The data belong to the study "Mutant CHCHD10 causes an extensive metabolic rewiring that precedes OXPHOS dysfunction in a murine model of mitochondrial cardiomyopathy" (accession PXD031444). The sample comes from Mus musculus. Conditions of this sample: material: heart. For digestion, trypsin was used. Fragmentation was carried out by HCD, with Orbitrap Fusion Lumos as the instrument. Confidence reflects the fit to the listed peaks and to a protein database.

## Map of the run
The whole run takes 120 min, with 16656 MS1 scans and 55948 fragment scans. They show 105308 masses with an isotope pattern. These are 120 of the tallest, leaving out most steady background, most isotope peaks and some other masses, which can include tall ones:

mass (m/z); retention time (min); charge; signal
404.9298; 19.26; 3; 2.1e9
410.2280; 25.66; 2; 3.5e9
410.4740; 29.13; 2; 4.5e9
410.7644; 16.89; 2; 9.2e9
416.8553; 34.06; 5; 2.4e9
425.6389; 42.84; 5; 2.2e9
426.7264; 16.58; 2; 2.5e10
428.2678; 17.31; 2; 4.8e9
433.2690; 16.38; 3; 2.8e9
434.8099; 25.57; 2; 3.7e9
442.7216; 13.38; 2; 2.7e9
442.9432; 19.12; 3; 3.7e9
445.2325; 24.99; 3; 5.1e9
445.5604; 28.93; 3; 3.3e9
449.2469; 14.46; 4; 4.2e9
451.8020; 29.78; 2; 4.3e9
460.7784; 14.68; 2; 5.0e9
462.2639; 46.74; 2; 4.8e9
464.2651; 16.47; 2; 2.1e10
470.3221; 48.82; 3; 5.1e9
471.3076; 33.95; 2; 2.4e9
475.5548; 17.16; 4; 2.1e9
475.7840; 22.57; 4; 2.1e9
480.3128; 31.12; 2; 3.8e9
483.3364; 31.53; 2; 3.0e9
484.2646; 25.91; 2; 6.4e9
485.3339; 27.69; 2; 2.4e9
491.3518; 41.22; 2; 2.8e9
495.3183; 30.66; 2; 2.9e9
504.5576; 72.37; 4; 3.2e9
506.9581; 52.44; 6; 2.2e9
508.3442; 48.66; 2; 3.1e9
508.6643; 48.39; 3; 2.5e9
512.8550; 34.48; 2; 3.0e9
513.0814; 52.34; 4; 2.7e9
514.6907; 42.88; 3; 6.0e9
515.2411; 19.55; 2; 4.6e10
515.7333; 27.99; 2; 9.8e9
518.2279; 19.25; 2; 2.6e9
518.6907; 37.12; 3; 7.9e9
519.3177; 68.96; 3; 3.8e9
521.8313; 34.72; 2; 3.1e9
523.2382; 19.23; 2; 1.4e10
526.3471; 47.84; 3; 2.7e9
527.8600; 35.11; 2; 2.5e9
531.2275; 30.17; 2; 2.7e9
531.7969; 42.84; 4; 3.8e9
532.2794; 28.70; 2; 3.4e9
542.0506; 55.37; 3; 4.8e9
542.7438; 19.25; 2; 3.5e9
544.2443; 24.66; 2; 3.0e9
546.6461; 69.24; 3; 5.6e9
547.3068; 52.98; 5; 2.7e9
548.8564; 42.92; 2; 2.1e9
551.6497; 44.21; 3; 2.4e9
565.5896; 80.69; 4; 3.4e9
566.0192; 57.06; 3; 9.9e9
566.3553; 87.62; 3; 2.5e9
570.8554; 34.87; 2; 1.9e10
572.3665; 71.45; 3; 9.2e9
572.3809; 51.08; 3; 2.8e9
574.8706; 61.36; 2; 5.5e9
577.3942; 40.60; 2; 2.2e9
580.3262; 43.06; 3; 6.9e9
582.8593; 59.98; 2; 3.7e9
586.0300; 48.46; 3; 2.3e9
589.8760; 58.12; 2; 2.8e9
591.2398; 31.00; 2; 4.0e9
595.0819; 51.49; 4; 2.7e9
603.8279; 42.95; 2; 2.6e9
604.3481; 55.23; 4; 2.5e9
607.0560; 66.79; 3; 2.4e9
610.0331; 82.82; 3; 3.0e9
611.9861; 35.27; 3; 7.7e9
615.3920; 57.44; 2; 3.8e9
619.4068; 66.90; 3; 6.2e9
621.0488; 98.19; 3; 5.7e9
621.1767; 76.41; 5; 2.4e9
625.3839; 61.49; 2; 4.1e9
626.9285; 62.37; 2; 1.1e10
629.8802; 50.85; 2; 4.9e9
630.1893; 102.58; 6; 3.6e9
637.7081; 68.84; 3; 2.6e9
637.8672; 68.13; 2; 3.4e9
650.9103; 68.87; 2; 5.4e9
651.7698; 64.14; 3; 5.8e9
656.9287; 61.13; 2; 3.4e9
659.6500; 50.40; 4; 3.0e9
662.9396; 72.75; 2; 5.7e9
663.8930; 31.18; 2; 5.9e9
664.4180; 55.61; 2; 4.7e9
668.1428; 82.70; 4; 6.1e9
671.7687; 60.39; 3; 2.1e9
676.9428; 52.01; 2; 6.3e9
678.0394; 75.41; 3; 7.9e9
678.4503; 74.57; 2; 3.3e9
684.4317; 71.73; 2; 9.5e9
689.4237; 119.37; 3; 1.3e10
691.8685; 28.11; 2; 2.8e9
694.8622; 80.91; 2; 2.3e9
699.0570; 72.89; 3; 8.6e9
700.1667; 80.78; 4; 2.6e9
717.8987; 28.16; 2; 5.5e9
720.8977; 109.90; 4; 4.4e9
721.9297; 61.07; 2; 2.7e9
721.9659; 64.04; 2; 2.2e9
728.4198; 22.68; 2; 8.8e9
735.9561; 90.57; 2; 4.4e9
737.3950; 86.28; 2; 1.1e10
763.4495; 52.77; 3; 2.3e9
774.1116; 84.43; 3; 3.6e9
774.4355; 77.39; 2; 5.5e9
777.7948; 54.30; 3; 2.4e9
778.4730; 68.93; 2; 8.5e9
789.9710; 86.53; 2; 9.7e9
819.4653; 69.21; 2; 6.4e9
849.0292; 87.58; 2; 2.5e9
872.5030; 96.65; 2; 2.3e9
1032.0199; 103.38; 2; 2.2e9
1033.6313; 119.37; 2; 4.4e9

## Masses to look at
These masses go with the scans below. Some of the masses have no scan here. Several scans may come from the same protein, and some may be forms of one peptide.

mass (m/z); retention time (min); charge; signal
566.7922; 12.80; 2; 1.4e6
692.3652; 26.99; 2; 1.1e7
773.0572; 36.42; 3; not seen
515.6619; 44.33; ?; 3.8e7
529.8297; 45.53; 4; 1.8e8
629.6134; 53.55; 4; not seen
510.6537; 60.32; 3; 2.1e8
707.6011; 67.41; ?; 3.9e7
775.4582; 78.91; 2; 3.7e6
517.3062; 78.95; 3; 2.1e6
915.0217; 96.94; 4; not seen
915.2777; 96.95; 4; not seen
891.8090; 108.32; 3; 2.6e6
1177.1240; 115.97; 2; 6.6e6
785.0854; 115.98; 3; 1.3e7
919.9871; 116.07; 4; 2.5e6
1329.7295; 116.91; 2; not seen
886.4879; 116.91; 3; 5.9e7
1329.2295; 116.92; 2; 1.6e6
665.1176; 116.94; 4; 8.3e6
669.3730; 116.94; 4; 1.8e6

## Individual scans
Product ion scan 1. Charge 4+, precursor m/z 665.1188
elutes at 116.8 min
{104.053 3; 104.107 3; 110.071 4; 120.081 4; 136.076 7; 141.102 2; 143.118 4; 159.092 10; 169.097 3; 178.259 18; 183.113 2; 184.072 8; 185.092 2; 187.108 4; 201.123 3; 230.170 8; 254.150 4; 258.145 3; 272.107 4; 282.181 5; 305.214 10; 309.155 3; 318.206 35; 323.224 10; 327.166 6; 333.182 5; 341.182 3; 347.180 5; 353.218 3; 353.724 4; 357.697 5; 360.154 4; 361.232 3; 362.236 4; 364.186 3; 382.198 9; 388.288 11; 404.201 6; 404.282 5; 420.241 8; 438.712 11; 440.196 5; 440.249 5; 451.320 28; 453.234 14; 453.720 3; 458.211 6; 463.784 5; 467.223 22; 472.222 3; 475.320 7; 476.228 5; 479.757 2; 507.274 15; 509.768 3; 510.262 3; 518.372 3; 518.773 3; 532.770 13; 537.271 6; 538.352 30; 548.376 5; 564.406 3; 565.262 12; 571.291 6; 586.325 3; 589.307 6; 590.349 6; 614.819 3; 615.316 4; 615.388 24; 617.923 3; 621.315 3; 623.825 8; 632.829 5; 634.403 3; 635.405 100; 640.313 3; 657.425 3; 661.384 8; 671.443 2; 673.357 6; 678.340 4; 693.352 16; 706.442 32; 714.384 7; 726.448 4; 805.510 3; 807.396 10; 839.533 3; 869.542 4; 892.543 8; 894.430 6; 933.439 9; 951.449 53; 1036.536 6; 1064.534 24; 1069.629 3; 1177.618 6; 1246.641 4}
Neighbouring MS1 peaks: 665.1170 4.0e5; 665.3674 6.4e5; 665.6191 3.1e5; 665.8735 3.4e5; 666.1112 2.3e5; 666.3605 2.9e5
Proposed peptide: [TMTpro]-DSWNSGIISVMSALSVAPSK[TMTpro] [confident, 99%]
Source protein: MICOS complex subunit MIC13 (Micos13, Q8R404)
Peak assignments:
* 104.05 = imm(M)
* 141.10 = internal AP-CO
* 159.09 = imm(W)
* 169.10 = internal AP
* 183.11 = internal IS-H2O
* 185.09 = internal PS
* 187.11 = internal SV
* 201.12 = internal IS
* 258.15 = internal SGI
* 305.21 = intact tag
* 318.21 = y3²⁺
* 353.72 = y4²⁺
* 420.24 = b1
* 451.32 = y1
* 507.27 = b2
* 538.35 = y2
* 635.41 = y3
* 693.35 = b3
* 706.44 = y4
* 805.51 = y5
* 807.40 = b4
* 892.54 = y6
* 894.43 = b5
* 933.44 = b6-H2O
* 951.45 = b6
* 1036.54 = a7
* 1064.53 = b7
* 1177.62 = b8
* 1246.64 = b9-H2O

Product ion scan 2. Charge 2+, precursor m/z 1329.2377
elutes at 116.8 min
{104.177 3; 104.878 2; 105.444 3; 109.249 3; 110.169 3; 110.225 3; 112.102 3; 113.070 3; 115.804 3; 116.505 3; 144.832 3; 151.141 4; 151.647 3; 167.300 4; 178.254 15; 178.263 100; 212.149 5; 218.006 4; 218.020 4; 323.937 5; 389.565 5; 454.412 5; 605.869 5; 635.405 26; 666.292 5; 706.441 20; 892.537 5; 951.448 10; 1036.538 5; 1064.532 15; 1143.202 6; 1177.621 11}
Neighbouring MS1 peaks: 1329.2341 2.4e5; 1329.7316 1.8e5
Same neutral mass as scan 1, at another charge and at about the same time. Recurring here: scan 1's b6, b7, b8, y3, y4 and y6.
Proposed peptide: [TMTpro]-DSWNSGIISVMSALSVAPSK[TMTpro] [fairly confident, 90%]
Source protein: MICOS complex subunit MIC13 (Micos13, Q8R404)
Peak assignments:
* 635.41 = y3
* 706.44 = y4
* 892.54 = y6
* 951.45 = b6
* 1036.54 = a7
* 1064.53 = b7
* 1177.62 = b8

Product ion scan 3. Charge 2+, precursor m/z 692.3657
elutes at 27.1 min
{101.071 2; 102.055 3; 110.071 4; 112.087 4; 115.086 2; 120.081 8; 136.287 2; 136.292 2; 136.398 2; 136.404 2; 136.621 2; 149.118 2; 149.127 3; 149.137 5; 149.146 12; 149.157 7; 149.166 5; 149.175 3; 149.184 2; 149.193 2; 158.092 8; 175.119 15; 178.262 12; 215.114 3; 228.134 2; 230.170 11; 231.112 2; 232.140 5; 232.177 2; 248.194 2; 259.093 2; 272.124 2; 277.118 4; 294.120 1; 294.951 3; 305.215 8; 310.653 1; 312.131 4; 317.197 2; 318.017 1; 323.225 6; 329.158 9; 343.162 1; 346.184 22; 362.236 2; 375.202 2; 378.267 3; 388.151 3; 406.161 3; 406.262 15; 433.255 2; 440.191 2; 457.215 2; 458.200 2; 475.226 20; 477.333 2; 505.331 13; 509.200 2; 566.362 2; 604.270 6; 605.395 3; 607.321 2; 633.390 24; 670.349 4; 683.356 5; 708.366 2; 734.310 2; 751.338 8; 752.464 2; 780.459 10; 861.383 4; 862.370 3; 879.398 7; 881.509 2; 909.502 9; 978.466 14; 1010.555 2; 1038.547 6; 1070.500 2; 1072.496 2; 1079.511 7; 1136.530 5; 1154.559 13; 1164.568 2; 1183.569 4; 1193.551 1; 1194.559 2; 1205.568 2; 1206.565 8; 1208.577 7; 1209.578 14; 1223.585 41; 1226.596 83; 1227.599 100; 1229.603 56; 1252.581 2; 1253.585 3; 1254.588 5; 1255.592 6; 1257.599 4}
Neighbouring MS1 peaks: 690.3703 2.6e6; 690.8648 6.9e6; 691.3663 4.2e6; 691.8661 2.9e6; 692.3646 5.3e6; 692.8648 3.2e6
Proposed peptide: [TMTpro]-TVQFEENGR [confident, 99%]
Source protein: T-complex protein 1 subunit gamma (Cct3, P80318)
Peak assignments:
* 101.07 = imm(Q)
* 102.06 = imm(E)
* 112.09 = imm(R-NH3)
* 120.08 = imm(F)
* 158.09 = y1-NH3
* 175.12 = y1
* 215.11 = y2-NH3
* 232.14 = y2
* 305.22 = intact tag
* 329.16 = y3-NH3
* 346.18 = y3
* 375.20 = internal VQF
* 378.27 = a1
* 388.15 = internal FEE-H2O
* 406.16 = internal FEE
* 406.26 = b1
* 457.22 = y4-H2O
* 458.20 = y4-NH3
* 475.23 = y4
* 477.33 = a2
* 505.33 = b2
* 604.27 = y5
* 605.40 = a3
* 633.39 = b3
* 683.36 = parent-H2O²⁺
* 734.31 = y6-NH3
* 751.34 = y6
* 752.46 = a4
* 780.46 = b4
* 861.38 = y7-H2O
* 862.37 = y7-NH3
* 879.40 = y7
* 881.51 = a5
* 909.50 = b5
* 978.47 = y8
* 1010.56 = a6
* 1038.55 = b6

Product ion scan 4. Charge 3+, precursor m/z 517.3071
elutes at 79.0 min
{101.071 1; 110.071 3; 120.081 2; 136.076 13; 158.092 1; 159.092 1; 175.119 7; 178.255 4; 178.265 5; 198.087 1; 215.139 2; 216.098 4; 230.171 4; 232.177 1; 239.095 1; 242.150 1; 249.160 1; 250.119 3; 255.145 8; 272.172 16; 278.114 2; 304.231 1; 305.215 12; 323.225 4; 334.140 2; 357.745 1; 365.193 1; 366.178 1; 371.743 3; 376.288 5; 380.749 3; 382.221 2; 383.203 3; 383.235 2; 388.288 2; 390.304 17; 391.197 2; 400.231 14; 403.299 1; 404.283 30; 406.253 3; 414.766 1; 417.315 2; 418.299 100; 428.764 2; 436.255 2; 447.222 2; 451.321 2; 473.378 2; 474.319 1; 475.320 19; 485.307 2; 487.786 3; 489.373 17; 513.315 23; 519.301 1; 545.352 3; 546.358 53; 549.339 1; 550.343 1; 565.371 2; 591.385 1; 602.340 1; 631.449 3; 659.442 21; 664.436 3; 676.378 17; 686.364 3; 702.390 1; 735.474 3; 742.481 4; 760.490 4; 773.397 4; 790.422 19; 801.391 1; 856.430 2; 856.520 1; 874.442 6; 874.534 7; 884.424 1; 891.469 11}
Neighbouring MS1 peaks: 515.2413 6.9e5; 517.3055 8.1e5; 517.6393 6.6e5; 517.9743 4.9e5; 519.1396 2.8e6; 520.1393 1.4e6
Proposed peptide: [TMTpro]-LGALTNYLQPR [confident, 99%]
Source protein: Transport and Golgi organization 2 homolog (Tango2, P54797)
Peak assignments:
* 101.07 = imm(Q)
* 136.08 = imm(Y)
* 158.09 = y1-NH3
* 175.12 = y1
* 198.09 = internal TN-H2O
* 215.14 = internal LT
* 216.10 = internal TN
* 242.15 = internal LQ
* 250.12 = internal NY-CO
* 255.15 = y2-NH3
* 272.17 = y2
* 278.11 = internal NY
* 305.22 = intact tag
* 382.22 = y3-H2O
* 383.20 = y3-NH3
* 390.30 = a1
* 391.20 = internal NYL
* 400.23 = y3
* 418.30 = b1
* 475.32 = b2
* 513.32 = y4
* 546.36 = b3
* 631.45 = a4
* 659.44 = b4
* 676.38 = y5
* 742.48 = b5-H2O
* 760.49 = b5
* 773.40 = y6-NH3
* 790.42 = y6
* 856.52 = b6-H2O
* 874.44 = y7-NH3
* 874.53 = b6
* 891.47 = y7

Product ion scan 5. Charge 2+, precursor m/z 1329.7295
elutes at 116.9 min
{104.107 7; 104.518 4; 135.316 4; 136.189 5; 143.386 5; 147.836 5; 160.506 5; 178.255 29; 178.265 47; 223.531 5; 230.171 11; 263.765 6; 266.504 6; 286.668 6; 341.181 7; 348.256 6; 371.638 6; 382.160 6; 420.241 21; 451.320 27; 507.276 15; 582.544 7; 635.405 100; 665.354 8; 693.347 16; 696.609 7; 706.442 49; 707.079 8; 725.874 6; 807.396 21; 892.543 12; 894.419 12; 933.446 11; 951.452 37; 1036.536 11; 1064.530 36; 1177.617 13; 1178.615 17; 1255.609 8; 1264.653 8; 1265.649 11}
Proposed peptide: [TMTpro]-DSWNSGIISVMSALSVAPSK[TMTpro] via the M+1 peak [confident, 99%]
Source protein: MICOS complex subunit MIC13 (Micos13, Q8R404)
Peak assignments:
* 420.24 = b1
* 451.32 = y1
* 507.28 = b2
* 635.41 = y3
* 665.35 = a3
* 693.35 = b3
* 706.44 = y4
* 807.40 = b4
* 892.54 = y6
* 933.45 = b6-H2O
* 951.45 = b6
* 1036.54 = a7
* 1064.53 = b7
* 1177.62 = b8
* 1178.62 = b8 13C
* 1264.65 = b9
* 1265.65 = b9 13C

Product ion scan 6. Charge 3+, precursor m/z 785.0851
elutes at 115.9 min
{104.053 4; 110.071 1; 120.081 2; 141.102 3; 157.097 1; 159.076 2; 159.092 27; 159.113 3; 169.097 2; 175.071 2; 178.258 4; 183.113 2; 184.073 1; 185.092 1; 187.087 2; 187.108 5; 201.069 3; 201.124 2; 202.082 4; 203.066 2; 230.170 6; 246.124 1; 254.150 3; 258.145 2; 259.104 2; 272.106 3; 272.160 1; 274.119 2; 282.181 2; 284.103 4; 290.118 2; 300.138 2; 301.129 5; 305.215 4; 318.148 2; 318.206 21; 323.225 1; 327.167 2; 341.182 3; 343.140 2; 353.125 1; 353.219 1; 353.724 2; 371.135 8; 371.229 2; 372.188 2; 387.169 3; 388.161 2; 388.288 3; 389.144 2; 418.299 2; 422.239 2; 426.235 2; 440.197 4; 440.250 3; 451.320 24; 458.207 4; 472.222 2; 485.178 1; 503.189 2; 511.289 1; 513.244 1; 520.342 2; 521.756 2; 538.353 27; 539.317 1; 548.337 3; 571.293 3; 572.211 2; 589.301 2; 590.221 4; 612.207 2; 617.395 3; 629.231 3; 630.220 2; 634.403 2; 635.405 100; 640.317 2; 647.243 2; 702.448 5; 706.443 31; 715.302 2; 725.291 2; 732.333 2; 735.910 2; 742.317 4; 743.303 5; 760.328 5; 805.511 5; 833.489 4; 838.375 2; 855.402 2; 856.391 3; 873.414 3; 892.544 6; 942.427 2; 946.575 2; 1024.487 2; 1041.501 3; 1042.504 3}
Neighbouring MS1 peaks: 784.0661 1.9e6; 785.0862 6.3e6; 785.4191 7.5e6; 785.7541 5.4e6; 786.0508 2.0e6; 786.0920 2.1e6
Relative to scan 1, the neutral mass is about 304.21 Da lighter. Recurring here: scan 1's y1, y2, y3, y3²⁺, y4, y4²⁺, y5 and y6. Shifted by that mass: that scan's b2 to 203.07, b3 to 389.14, b4 to 503.19, b5 to 590.22, b6 to 647.24.
Proposed peptide: DSWNSGIISVMSALSVAPSK[TMTpro] [confident, 99%]
Source protein: MICOS complex subunit MIC13 (Micos13, Q8R404)
Peak assignments:
* 104.05 = imm(M)
* 141.10 = internal AP-CO
* 157.10 = internal PS-CO
* 159.08 = internal SA
* 159.09 = imm(W)
* 159.11 = internal SV-CO
* 169.10 = internal AP
* 175.07 = a2
* 183.11 = internal IS-H2O
* 184.07 = internal NS-H2O
* 185.09 = internal PS
* 187.11 = internal SV
* 201.12 = internal IS
* 202.08 = internal NS
* 203.07 = b2
* 246.12 = internal SW-CO
* 254.15 = internal SAL-H2O
* 258.15 = internal SGI
* 259.10 = internal NSG
* 272.11 = internal MSA-H2O
* 272.16 = internal SAL
* 274.12 = internal SW
* 290.12 = internal MSA
* 300.14 = internal SVM-H2O
* 301.13 = internal WN
* 305.22 = intact tag
* 318.15 = internal SVM
* 318.21 = y3²⁺
* 353.72 = y4²⁺
* 371.14 = b3-H2O
* 371.23 = internal SGII
* 372.19 = internal NSGI
* 388.16 = internal SWN
* 389.14 = b3
* 451.32 = y1
* 485.18 = b4-H2O
* 503.19 = b4
* 520.34 = y2-H2O
* 538.35 = y2
* 572.21 = b5-H2O
* 590.22 = b5
* 617.40 = y3-H2O
* 629.23 = b6-H2O
* 630.22 = b6-NH3
* 635.41 = y3
* 647.24 = b6
* 706.44 = y4
* 732.33 = a7
* 742.32 = b7-H2O
* 743.30 = b7-NH3
* 760.33 = b7
* 805.51 = y5
* 855.40 = b8-H2O
* 856.39 = b8-NH3
* 873.41 = b8
* 892.54 = y6
* 942.43 = b9-H2O
* 1041.50 = b10-H2O
* 1042.50 = b10-H2O 13C

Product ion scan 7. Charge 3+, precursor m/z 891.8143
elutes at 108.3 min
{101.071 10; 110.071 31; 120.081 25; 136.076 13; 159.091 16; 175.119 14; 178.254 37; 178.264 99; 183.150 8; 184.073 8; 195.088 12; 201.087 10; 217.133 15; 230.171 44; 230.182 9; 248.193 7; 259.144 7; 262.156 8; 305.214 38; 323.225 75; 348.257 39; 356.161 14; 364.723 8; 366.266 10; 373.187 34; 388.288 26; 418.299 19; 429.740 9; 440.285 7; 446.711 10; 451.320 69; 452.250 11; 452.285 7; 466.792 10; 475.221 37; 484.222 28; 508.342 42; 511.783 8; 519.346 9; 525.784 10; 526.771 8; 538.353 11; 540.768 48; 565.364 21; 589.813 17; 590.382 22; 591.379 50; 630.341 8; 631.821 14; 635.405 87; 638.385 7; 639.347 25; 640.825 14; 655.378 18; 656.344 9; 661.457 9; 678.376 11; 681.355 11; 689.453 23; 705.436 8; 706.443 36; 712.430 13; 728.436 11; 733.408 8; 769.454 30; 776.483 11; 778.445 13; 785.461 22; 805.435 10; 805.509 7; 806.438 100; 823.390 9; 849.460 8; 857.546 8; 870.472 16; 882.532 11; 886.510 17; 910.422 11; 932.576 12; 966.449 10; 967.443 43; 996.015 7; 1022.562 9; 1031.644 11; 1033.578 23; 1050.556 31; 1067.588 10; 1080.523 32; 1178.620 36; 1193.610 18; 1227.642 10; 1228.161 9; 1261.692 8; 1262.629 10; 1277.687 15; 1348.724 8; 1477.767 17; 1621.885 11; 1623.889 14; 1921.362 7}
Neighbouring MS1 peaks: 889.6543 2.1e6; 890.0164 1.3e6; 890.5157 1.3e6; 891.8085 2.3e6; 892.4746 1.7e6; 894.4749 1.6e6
Proposed peptide: [TMTpro]-DSW[Oxidation]NSGIISVMSALSVAPSK[TMTpro] [doubtful, 35%]
Source protein: MICOS complex subunit MIC13 (Micos13, Q8R404), if the peptide is right
Peak assignments:
* 159.09 = imm(W)
* 305.21 = intact tag
* 451.32 = y1
* 538.35 = y2
* 635.41 = y3
* 681.36 = a3
* 706.44 = y4
* 805.51 = y5
* 823.39 = b4
* 910.42 = b5
* 967.44 = b6
* 1080.52 = b7
* 1193.61 = b8
* 1262.63 = b9-H2O

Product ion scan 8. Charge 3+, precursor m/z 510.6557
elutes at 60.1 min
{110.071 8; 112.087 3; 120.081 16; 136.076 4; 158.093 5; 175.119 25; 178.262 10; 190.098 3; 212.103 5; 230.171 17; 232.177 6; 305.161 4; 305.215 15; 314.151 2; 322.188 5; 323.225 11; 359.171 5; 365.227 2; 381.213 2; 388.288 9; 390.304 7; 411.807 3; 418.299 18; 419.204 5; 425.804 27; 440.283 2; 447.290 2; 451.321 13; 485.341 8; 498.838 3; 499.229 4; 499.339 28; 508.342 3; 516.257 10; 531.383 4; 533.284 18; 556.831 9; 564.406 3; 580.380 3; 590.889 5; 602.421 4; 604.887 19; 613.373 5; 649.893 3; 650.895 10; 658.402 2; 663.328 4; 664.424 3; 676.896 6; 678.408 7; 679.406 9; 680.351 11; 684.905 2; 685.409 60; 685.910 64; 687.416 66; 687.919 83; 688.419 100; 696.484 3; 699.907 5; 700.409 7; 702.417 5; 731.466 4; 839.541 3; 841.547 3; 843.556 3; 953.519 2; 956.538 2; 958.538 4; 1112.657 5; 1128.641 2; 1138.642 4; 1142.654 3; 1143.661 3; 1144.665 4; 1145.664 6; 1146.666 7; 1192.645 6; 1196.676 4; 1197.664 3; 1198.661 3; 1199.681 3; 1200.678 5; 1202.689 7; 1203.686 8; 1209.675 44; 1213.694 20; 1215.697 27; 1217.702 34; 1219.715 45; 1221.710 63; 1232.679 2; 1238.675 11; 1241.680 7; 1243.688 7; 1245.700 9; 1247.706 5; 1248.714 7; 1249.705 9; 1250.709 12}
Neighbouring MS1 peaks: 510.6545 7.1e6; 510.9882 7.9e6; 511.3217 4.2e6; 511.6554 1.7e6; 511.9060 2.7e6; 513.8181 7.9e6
Proposed peptide: [TMTpro]-IK[TMTpro]FPNFR [confident, 98%]
Source protein: MICOS complex subunit MIC13 (Micos13, Q8R404)
Peak assignments:
* 112.09 = imm(R-NH3)
* 120.08 = imm(F)
* 158.09 = y1-NH3
* 175.12 = y1
* 305.16 = y2-NH3
* 305.22 = intact tag
* 322.19 = y2
* 390.30 = a1
* 418.30 = b1
* 419.20 = y3-NH3
* 425.80 = b2²⁺
* 499.34 = b3²⁺
* 516.26 = y4-NH3
* 533.28 = y4
* 556.83 = y6²⁺
* 604.89 = b5²⁺
* 663.33 = y5-NH3
* 680.35 = y5
* 1112.66 = y6

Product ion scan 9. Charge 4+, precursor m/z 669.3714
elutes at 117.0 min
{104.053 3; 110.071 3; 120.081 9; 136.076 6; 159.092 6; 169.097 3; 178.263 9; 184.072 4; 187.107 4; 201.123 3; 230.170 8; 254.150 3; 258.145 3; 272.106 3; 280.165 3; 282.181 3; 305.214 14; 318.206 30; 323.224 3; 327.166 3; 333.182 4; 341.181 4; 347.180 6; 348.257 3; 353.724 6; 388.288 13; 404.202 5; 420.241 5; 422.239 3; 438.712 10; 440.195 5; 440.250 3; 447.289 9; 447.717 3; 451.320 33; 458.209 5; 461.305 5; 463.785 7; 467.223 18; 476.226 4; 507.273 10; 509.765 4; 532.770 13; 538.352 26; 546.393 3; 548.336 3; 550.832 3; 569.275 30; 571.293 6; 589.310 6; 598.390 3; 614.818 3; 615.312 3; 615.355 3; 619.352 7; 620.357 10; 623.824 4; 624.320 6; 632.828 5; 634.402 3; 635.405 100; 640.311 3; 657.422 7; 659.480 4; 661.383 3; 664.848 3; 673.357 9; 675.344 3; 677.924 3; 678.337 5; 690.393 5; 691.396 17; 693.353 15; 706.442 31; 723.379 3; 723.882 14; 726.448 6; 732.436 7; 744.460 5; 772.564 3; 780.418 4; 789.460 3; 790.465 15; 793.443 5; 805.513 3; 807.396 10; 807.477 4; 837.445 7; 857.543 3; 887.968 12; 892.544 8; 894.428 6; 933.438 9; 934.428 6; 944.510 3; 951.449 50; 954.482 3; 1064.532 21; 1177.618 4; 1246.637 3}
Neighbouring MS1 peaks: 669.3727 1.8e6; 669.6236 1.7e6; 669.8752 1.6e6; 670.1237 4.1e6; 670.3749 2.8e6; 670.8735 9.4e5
Proposed peptide: [TMTpro]-DSWNSGIISVM[Oxidation]SALSVAPSK[TMTpro] via the M+1 peak [confident, 99%]
Source protein: MICOS complex subunit MIC13 (Micos13, Q8R404)
Peak assignments:
* 104.05 = imm(M)
* 159.09 = imm(W)
* 169.10 = internal AP
* 187.11 = internal SV
* 201.12 = internal IS
* 258.15 = internal SGI
* 305.21 = intact tag
* 318.21 = y3²⁺
* 353.72 = y4²⁺
* 420.24 = b1
* 451.32 = y1
* 507.27 = b2
* 538.35 = y2
* 635.41 = y3
* 675.34 = b3-H2O
* 693.35 = b3
* 706.44 = y4
* 805.51 = y5
* 807.40 = b4
* 892.54 = y6
* 894.43 = b5
* 933.44 = b6-H2O
* 934.43 = b6-NH3
* 951.45 = b6
* 1064.53 = b7
* 1177.62 = b8
* 1246.64 = b9-H2O

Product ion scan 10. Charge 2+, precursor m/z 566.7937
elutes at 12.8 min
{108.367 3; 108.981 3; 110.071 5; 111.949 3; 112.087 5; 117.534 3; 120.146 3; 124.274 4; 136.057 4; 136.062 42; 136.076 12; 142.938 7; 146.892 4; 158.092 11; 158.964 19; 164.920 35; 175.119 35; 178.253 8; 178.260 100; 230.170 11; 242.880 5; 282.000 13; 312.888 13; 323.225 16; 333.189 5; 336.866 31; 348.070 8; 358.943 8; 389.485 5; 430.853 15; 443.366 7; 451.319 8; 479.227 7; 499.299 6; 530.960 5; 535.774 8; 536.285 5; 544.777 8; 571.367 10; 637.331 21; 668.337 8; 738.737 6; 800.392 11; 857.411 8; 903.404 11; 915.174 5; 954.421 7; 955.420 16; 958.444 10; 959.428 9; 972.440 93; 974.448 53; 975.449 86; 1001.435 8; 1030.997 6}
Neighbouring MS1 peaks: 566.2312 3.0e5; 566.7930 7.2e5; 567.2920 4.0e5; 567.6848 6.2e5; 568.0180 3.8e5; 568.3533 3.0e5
Proposed peptide: [TMTpro]-C[Carbamidomethyl]ATYGTR [confident, 99%]
Source protein: Transport and Golgi organization 2 homolog (Tango2, P54797)
Peak assignments:
* 112.09 = imm(R-NH3)
* 136.08 = imm(Y)
* 158.09 = y1-NH3
* 175.12 = y1
* 333.19 = y3
* 479.23 = y4-NH3
* 536.29 = b2
* 637.33 = b3
* 668.34 = y6
* 800.39 = b4
* 857.41 = b5

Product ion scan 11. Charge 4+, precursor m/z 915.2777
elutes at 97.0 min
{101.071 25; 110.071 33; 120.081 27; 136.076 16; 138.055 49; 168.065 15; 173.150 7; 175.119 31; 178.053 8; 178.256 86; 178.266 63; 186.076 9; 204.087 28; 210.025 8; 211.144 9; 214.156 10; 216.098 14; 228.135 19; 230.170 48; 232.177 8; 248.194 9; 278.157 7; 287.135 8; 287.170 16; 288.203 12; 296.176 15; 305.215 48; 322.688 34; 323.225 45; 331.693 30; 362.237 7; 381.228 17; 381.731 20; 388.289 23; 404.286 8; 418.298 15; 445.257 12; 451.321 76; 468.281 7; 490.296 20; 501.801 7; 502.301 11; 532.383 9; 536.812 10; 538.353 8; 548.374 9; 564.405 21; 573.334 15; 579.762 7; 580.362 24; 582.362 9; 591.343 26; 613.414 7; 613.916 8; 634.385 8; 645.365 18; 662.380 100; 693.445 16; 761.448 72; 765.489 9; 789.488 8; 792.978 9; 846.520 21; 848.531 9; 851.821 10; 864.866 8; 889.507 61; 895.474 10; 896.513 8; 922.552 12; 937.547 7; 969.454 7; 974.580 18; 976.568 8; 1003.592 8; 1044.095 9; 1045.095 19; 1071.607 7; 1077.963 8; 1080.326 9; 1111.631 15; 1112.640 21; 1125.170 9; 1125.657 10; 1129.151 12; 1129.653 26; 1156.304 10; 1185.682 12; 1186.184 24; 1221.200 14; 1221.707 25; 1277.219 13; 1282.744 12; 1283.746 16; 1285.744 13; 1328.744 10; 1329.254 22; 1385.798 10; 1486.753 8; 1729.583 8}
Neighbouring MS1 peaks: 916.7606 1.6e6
Proposed peptide: [TMTpro]-GQTAVQISQALGLN[Deamidated]K[TMTpro]EEGIHQGFQLLLR [tentative, 55%]
Source protein: Leukocyte elastase inhibitor (Serpinb9, O08797), if the peptide is right
Peak assignments:
* 101.07 = imm(Q)
* 110.07 = imm(H)
* 120.08 = imm(F)
* 175.12 = y1
* 287.14 = internal SQA
* 288.20 = y2
* 305.22 = intact tag
* 362.24 = b1
* 490.30 = b2
* 502.30 = internal FQLL
* 573.33 = b3-H2O
* 591.34 = b3
* 634.39 = a4
* 662.38 = b4
* 761.45 = b5
* 846.52 = y7
* 889.51 = b6
* 974.58 = y8
* 1071.61 = b8-H2O
* 1111.63 = y9
* 1112.64 = y9 13C
* 1185.68 = y18²⁺
* 1186.18 = y18²⁺ 13C
* 1221.20 = y19²⁺
* 1221.71 = y19²⁺ 13C
* 1328.74 = y21²⁺
* 1329.25 = y21²⁺ 13C

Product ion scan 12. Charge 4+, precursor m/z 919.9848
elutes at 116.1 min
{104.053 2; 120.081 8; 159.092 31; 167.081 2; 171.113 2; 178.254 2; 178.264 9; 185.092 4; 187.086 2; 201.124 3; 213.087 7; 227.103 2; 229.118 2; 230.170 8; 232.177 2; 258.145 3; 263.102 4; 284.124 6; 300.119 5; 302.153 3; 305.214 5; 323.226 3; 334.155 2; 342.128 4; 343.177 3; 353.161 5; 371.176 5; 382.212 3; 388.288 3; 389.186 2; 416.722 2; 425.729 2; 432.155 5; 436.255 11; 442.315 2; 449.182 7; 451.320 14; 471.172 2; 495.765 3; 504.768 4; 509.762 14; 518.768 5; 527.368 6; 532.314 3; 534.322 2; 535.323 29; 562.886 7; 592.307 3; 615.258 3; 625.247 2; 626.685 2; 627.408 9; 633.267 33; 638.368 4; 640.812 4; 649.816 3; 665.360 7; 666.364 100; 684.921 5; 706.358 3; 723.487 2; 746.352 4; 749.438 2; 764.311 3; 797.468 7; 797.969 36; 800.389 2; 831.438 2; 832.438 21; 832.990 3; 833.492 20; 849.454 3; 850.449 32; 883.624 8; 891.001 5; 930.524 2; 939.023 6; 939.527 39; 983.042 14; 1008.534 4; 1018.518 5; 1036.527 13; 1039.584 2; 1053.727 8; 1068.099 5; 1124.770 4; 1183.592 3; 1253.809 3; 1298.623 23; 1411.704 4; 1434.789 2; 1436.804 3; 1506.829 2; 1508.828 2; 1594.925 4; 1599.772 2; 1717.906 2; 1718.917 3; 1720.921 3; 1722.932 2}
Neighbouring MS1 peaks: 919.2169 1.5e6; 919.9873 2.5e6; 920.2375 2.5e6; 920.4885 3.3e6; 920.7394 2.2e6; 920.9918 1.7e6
Proposed peptide: [TMTpro]-MVMPSWFDLMGLSPDAPEDEAGIK[TMTpro]K[TMTpro] [confident, 99%]
Source protein: Acyl-protein thioesterase 2 (Lypla2, Q9WTL7)
Peak assignments:
* 104.05 = imm(M)
* 120.08 = imm(F)
* 159.09 = imm(W)
* 167.08 = internal PS-H2O
* 171.11 = internal GL
* 185.09 = internal PS
* 201.12 = internal LS
* 213.09 = internal PD
* 227.10 = internal PE
* 229.12 = internal DL
* 258.15 = internal GLS
* 263.10 = internal FD
* 284.12 = internal PDA
* 300.12 = internal SPD
* 302.15 = internal LMG
* 305.21 = intact tag
* 334.16 = internal WF
* 342.13 = internal PED
* 389.19 = internal MGLS
* 436.26 = b1
* 442.32 = y2²⁺
* 449.18 = internal WFD
* 451.32 = y1
* 471.17 = internal PEDE
* 527.37 = y4²⁺
* 532.31 = y9³⁺
* 535.32 = b2
* 562.89 = y5²⁺
* 625.25 = internal PDAPED
* 626.69 = y12³⁺
* 627.41 = y6²⁺
* 633.27 = internal PSWFD
* 638.37 = a3
* 666.36 = b3
* 684.92 = y7²⁺
* 746.35 = internal PSWFDL
* 749.44 = y8²⁺
* 797.97 = y9²⁺
* 832.44 = b5-H2O
* 833.49 = y10²⁺
* 850.45 = b5
* 883.62 = y2
* 891.00 = y11²⁺
* 930.52 = y12-H2O²⁺
* 939.53 = y12²⁺
* 983.04 = y13²⁺
* 1008.53 = a6
* 1018.52 = b6-H2O
* 1036.53 = b6
* 1039.58 = y14²⁺
* 1053.73 = y4
* 1068.10 = y15²⁺
* 1124.77 = y5
* 1183.59 = b7
* 1253.81 = y6
* 1298.62 = b8
* 1411.70 = b9
* 1594.93 = y9
* 1599.77 = b11

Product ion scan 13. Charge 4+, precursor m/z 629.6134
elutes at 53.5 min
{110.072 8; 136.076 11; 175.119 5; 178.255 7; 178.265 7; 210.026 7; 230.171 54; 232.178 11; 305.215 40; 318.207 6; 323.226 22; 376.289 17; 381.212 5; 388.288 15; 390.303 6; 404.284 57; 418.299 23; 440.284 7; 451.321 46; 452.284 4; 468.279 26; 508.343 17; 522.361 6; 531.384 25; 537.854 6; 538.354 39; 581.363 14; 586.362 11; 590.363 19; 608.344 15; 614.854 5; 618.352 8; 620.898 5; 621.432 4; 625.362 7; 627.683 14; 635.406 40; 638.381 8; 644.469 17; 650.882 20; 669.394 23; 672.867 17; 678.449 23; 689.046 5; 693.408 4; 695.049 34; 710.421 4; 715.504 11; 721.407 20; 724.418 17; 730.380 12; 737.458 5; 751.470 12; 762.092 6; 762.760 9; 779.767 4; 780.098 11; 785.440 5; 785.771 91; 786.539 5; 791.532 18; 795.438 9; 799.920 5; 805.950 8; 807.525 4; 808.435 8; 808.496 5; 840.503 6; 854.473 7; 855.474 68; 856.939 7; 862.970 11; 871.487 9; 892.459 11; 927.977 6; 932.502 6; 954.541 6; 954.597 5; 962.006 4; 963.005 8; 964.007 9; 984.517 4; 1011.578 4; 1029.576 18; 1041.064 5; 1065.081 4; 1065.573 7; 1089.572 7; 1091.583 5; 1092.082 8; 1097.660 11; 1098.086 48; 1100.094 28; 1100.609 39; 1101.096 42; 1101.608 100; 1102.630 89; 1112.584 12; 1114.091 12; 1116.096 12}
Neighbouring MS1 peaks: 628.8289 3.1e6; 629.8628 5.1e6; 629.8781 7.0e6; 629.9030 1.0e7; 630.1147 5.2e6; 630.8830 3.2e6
Proposed peptide: [TMTpro]-LILAANRDEFYNRPSK[TMTpro] [confident, 99%]
Source protein: Transport and Golgi organization 2 homolog (Tango2, P54797)
Peak assignments:
* 136.08 = imm(Y)
* 305.22 = intact tag
* 318.21 = y3²⁺
* 390.30 = a1
* 418.30 = b1
* 451.32 = y1
* 531.38 = b2
* 538.35 = y2
* 586.36 = b8²⁺
* 608.34 = y7²⁺
* 625.36 = parent-NH3⁴⁺
* 627.68 = b13³⁺
* 635.41 = y3
* 644.47 = b3
* 650.88 = b9²⁺
* 672.87 = y8²⁺
* 689.05 = b15³⁺
* 715.50 = b4
* 724.42 = b10²⁺
* 730.38 = y9²⁺
* 786.54 = b5
* 799.92 = y10-NH3²⁺
* 805.95 = b11²⁺
* 808.44 = y10²⁺
* 856.94 = y11-NH3²⁺
* 862.97 = b12²⁺
* 892.46 = y12-NH3²⁺
* 927.98 = y13-NH3²⁺
* 932.50 = b13-NH3²⁺
* 984.52 = y14-NH3²⁺
* 1041.06 = y15-NH3²⁺

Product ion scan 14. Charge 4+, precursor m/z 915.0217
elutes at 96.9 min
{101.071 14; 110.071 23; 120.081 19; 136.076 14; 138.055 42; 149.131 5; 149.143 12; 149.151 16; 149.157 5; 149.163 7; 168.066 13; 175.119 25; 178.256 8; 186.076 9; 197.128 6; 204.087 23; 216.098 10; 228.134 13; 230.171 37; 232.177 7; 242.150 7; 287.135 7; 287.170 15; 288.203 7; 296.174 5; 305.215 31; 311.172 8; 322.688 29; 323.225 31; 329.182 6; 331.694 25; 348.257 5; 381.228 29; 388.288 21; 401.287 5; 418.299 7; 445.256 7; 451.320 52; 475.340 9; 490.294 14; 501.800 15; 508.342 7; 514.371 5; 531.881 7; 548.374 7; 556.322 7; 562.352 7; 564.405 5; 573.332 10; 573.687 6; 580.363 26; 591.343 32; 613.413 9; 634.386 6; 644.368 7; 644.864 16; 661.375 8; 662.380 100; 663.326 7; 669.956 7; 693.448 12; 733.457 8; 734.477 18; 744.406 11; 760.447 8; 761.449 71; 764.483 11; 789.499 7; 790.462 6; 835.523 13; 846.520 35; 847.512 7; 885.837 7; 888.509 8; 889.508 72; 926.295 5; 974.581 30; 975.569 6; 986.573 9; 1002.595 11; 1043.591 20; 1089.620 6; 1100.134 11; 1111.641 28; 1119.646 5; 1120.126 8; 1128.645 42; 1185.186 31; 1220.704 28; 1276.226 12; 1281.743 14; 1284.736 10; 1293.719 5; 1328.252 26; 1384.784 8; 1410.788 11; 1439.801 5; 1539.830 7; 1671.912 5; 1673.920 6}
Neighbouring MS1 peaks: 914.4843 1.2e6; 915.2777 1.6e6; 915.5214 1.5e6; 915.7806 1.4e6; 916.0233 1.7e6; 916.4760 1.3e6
Proposed peptide: [TMTpro]-GQTAVQISQALGLNK[TMTpro]EEGIHQGFQLLLR [confident, 99%]
Source protein: Leukocyte elastase inhibitor (Serpinb9, O08797)
Peak assignments:
* 101.07 = imm(Q)
* 110.07 = imm(H)
* 120.08 = imm(F)
* 175.12 = y1
* 216.10 = internal SQ
* 228.13 = internal VQ
* 242.15 = internal QI
* 287.14 = internal SQA
* 288.20 = y2
* 305.22 = intact tag
* 311.17 = internal QIS-H2O
* 329.18 = internal QIS
* 401.29 = y3
* 490.29 = b2
* 514.37 = y4
* 556.32 = y9²⁺
* 562.35 = internal K[TMTpro]E
* 573.33 = b3-H2O
* 591.34 = b3
* 634.39 = a4
* 644.37 = b4-H2O
* 662.38 = b4
* 733.46 = a5
* 761.45 = b5
* 789.50 = y6
* 790.46 = y18³⁺
* 846.52 = y7
* 885.84 = y21³⁺
* 889.51 = b6
* 974.58 = y8
* 986.57 = y14²⁺
* 1002.60 = b7
* 1043.59 = y15²⁺
* 1089.62 = b8
* 1100.13 = y16²⁺
* 1111.64 = y9
* 1119.65 = y17-H2O²⁺
* 1120.13 = y17-NH3²⁺
* 1128.65 = y17²⁺
* 1185.19 = y18²⁺
* 1220.70 = y19²⁺
* 1276.23 = y20-NH3²⁺
* 1281.74 = y11
* 1284.74 = y20²⁺
* 1328.25 = y21²⁺
* 1384.78 = y22²⁺
* 1410.79 = y12
* 1539.83 = y13

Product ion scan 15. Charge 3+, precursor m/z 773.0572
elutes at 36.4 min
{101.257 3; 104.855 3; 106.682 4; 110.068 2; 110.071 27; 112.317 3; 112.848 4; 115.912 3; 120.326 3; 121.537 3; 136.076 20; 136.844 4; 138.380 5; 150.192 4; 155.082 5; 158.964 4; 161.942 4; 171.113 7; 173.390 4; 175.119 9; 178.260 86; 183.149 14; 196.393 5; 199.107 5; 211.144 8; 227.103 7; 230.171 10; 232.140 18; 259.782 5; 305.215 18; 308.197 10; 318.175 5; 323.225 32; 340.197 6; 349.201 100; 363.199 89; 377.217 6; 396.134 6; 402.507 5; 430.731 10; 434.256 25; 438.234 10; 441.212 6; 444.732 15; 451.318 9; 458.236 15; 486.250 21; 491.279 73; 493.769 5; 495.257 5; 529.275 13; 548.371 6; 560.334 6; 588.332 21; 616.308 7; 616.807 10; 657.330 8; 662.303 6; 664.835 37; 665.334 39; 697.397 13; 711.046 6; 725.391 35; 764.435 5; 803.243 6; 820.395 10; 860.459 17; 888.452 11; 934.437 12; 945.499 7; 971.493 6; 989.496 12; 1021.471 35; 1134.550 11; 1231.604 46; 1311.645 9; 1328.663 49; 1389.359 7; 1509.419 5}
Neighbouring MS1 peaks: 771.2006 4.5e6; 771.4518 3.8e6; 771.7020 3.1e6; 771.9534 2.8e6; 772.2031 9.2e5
Proposed peptide: [TMTpro]-EGPHYTPPISNYQAPEGR [confident, 99%]
Source protein: Large ribosomal subunit protein mL40 (Mrpl40, Q9Z2Q5)
Peak assignments:
* 110.07 = imm(H)
* 136.08 = imm(Y)
* 155.08 = internal GP
* 171.11 = internal TP-CO
* 175.12 = y1
* 183.15 = internal PI-CO
* 199.11 = internal TP
* 211.14 = internal PI
* 227.10 = internal PE
* 232.14 = y2
* 305.22 = intact tag
* 308.20 = internal PPI
* 363.20 = b4²⁺
* 434.26 = b1
* 441.21 = y4-NH3
* 444.73 = b5²⁺
* 458.24 = y4
* 486.25 = b6-H2O²⁺
* 491.28 = b2
* 495.26 = b6²⁺
* 529.28 = y5
* 560.33 = a3
* 588.33 = b3
* 616.31 = y11²⁺
* 616.81 = y11²⁺ 13C
* 657.33 = y6
* 664.84 = y12²⁺
* 665.33 = y12²⁺ 13C
* 697.40 = a4
* 725.39 = b4
* 820.40 = y7
* 860.46 = a5
* 888.45 = b5
* 934.44 = y8
* 971.49 = b6-H2O
* 989.50 = b6
* 1021.47 = y9
* 1134.55 = y10
* 1231.60 = y11
* 1311.65 = y12-NH3
* 1328.66 = y12

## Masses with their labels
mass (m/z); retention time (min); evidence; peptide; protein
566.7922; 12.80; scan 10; [TMTpro]-C[Carbamidomethyl]ATYGTR; Tango2
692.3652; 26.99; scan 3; [TMTpro]-TVQFEENGR; Cct3
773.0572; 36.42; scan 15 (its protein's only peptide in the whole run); [TMTpro]-EGPHYTPPISNYQAPEGR; Mrpl40 (rests on one peptide)
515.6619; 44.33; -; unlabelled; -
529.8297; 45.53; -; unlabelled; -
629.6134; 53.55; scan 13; [TMTpro]-LILAANRDEFYNRPSK[TMTpro]; Tango2
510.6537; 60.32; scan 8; [TMTpro]-IK[TMTpro]FPNFR; Micos13
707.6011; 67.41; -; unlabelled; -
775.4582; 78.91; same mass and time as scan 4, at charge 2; [TMTpro]-LGALTNYLQPR; Tango2
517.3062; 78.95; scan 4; [TMTpro]-LGALTNYLQPR; Tango2
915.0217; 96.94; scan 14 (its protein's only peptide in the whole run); [TMTpro]-GQTAVQISQALGLNK[TMTpro]EEGIHQGFQLLLR; Serpinb9 (rests on one peptide)
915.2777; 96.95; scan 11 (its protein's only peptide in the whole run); [TMTpro]-GQTAVQISQALGLN[Deamidated]K[TMTpro]EEGIHQGFQLLLR (uncertain); Serpinb9, if the peptide is right (rests on one peptide)
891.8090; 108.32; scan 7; [TMTpro]-DSW[Oxidation]NSGIISVMSALSVAPSK[TMTpro] (only a guess); Micos13, if the peptide is right
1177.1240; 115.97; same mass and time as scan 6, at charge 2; DSWNSGIISVMSALSVAPSK[TMTpro]; Micos13
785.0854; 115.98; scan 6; DSWNSGIISVMSALSVAPSK[TMTpro]; Micos13
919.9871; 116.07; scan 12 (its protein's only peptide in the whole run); [TMTpro]-MVMPSWFDLMGLSPDAPEDEAGIK[TMTpro]K[TMTpro]; Lypla2 (rests on one peptide)
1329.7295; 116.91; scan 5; [TMTpro]-DSWNSGIISVMSALSVAPSK[TMTpro] via the M+1 peak; Micos13
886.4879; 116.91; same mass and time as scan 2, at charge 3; [TMTpro]-DSWNSGIISVMSALSVAPSK[TMTpro]; Micos13
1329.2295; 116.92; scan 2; [TMTpro]-DSWNSGIISVMSALSVAPSK[TMTpro]; Micos13
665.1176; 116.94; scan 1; [TMTpro]-DSWNSGIISVMSALSVAPSK[TMTpro]; Micos13
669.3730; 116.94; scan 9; [TMTpro]-DSWNSGIISVM[Oxidation]SALSVAPSK[TMTpro] via the M+1 peak; Micos13

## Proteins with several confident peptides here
- Scans 1, 2, 5, 6, 8 and 9: 2 peptides of MICOS complex subunit MIC13 (Micos13, Q8R404). These scans cover residues 76-102 of its 119 residues. Scan 7 may belong here too.
- Scans 4, 10 and 13: 3 peptides of Transport and Golgi organization 2 homolog (Tango2, P54797). These scans cover residues 20-35, 70-80 and 231-237 of its 276 residues.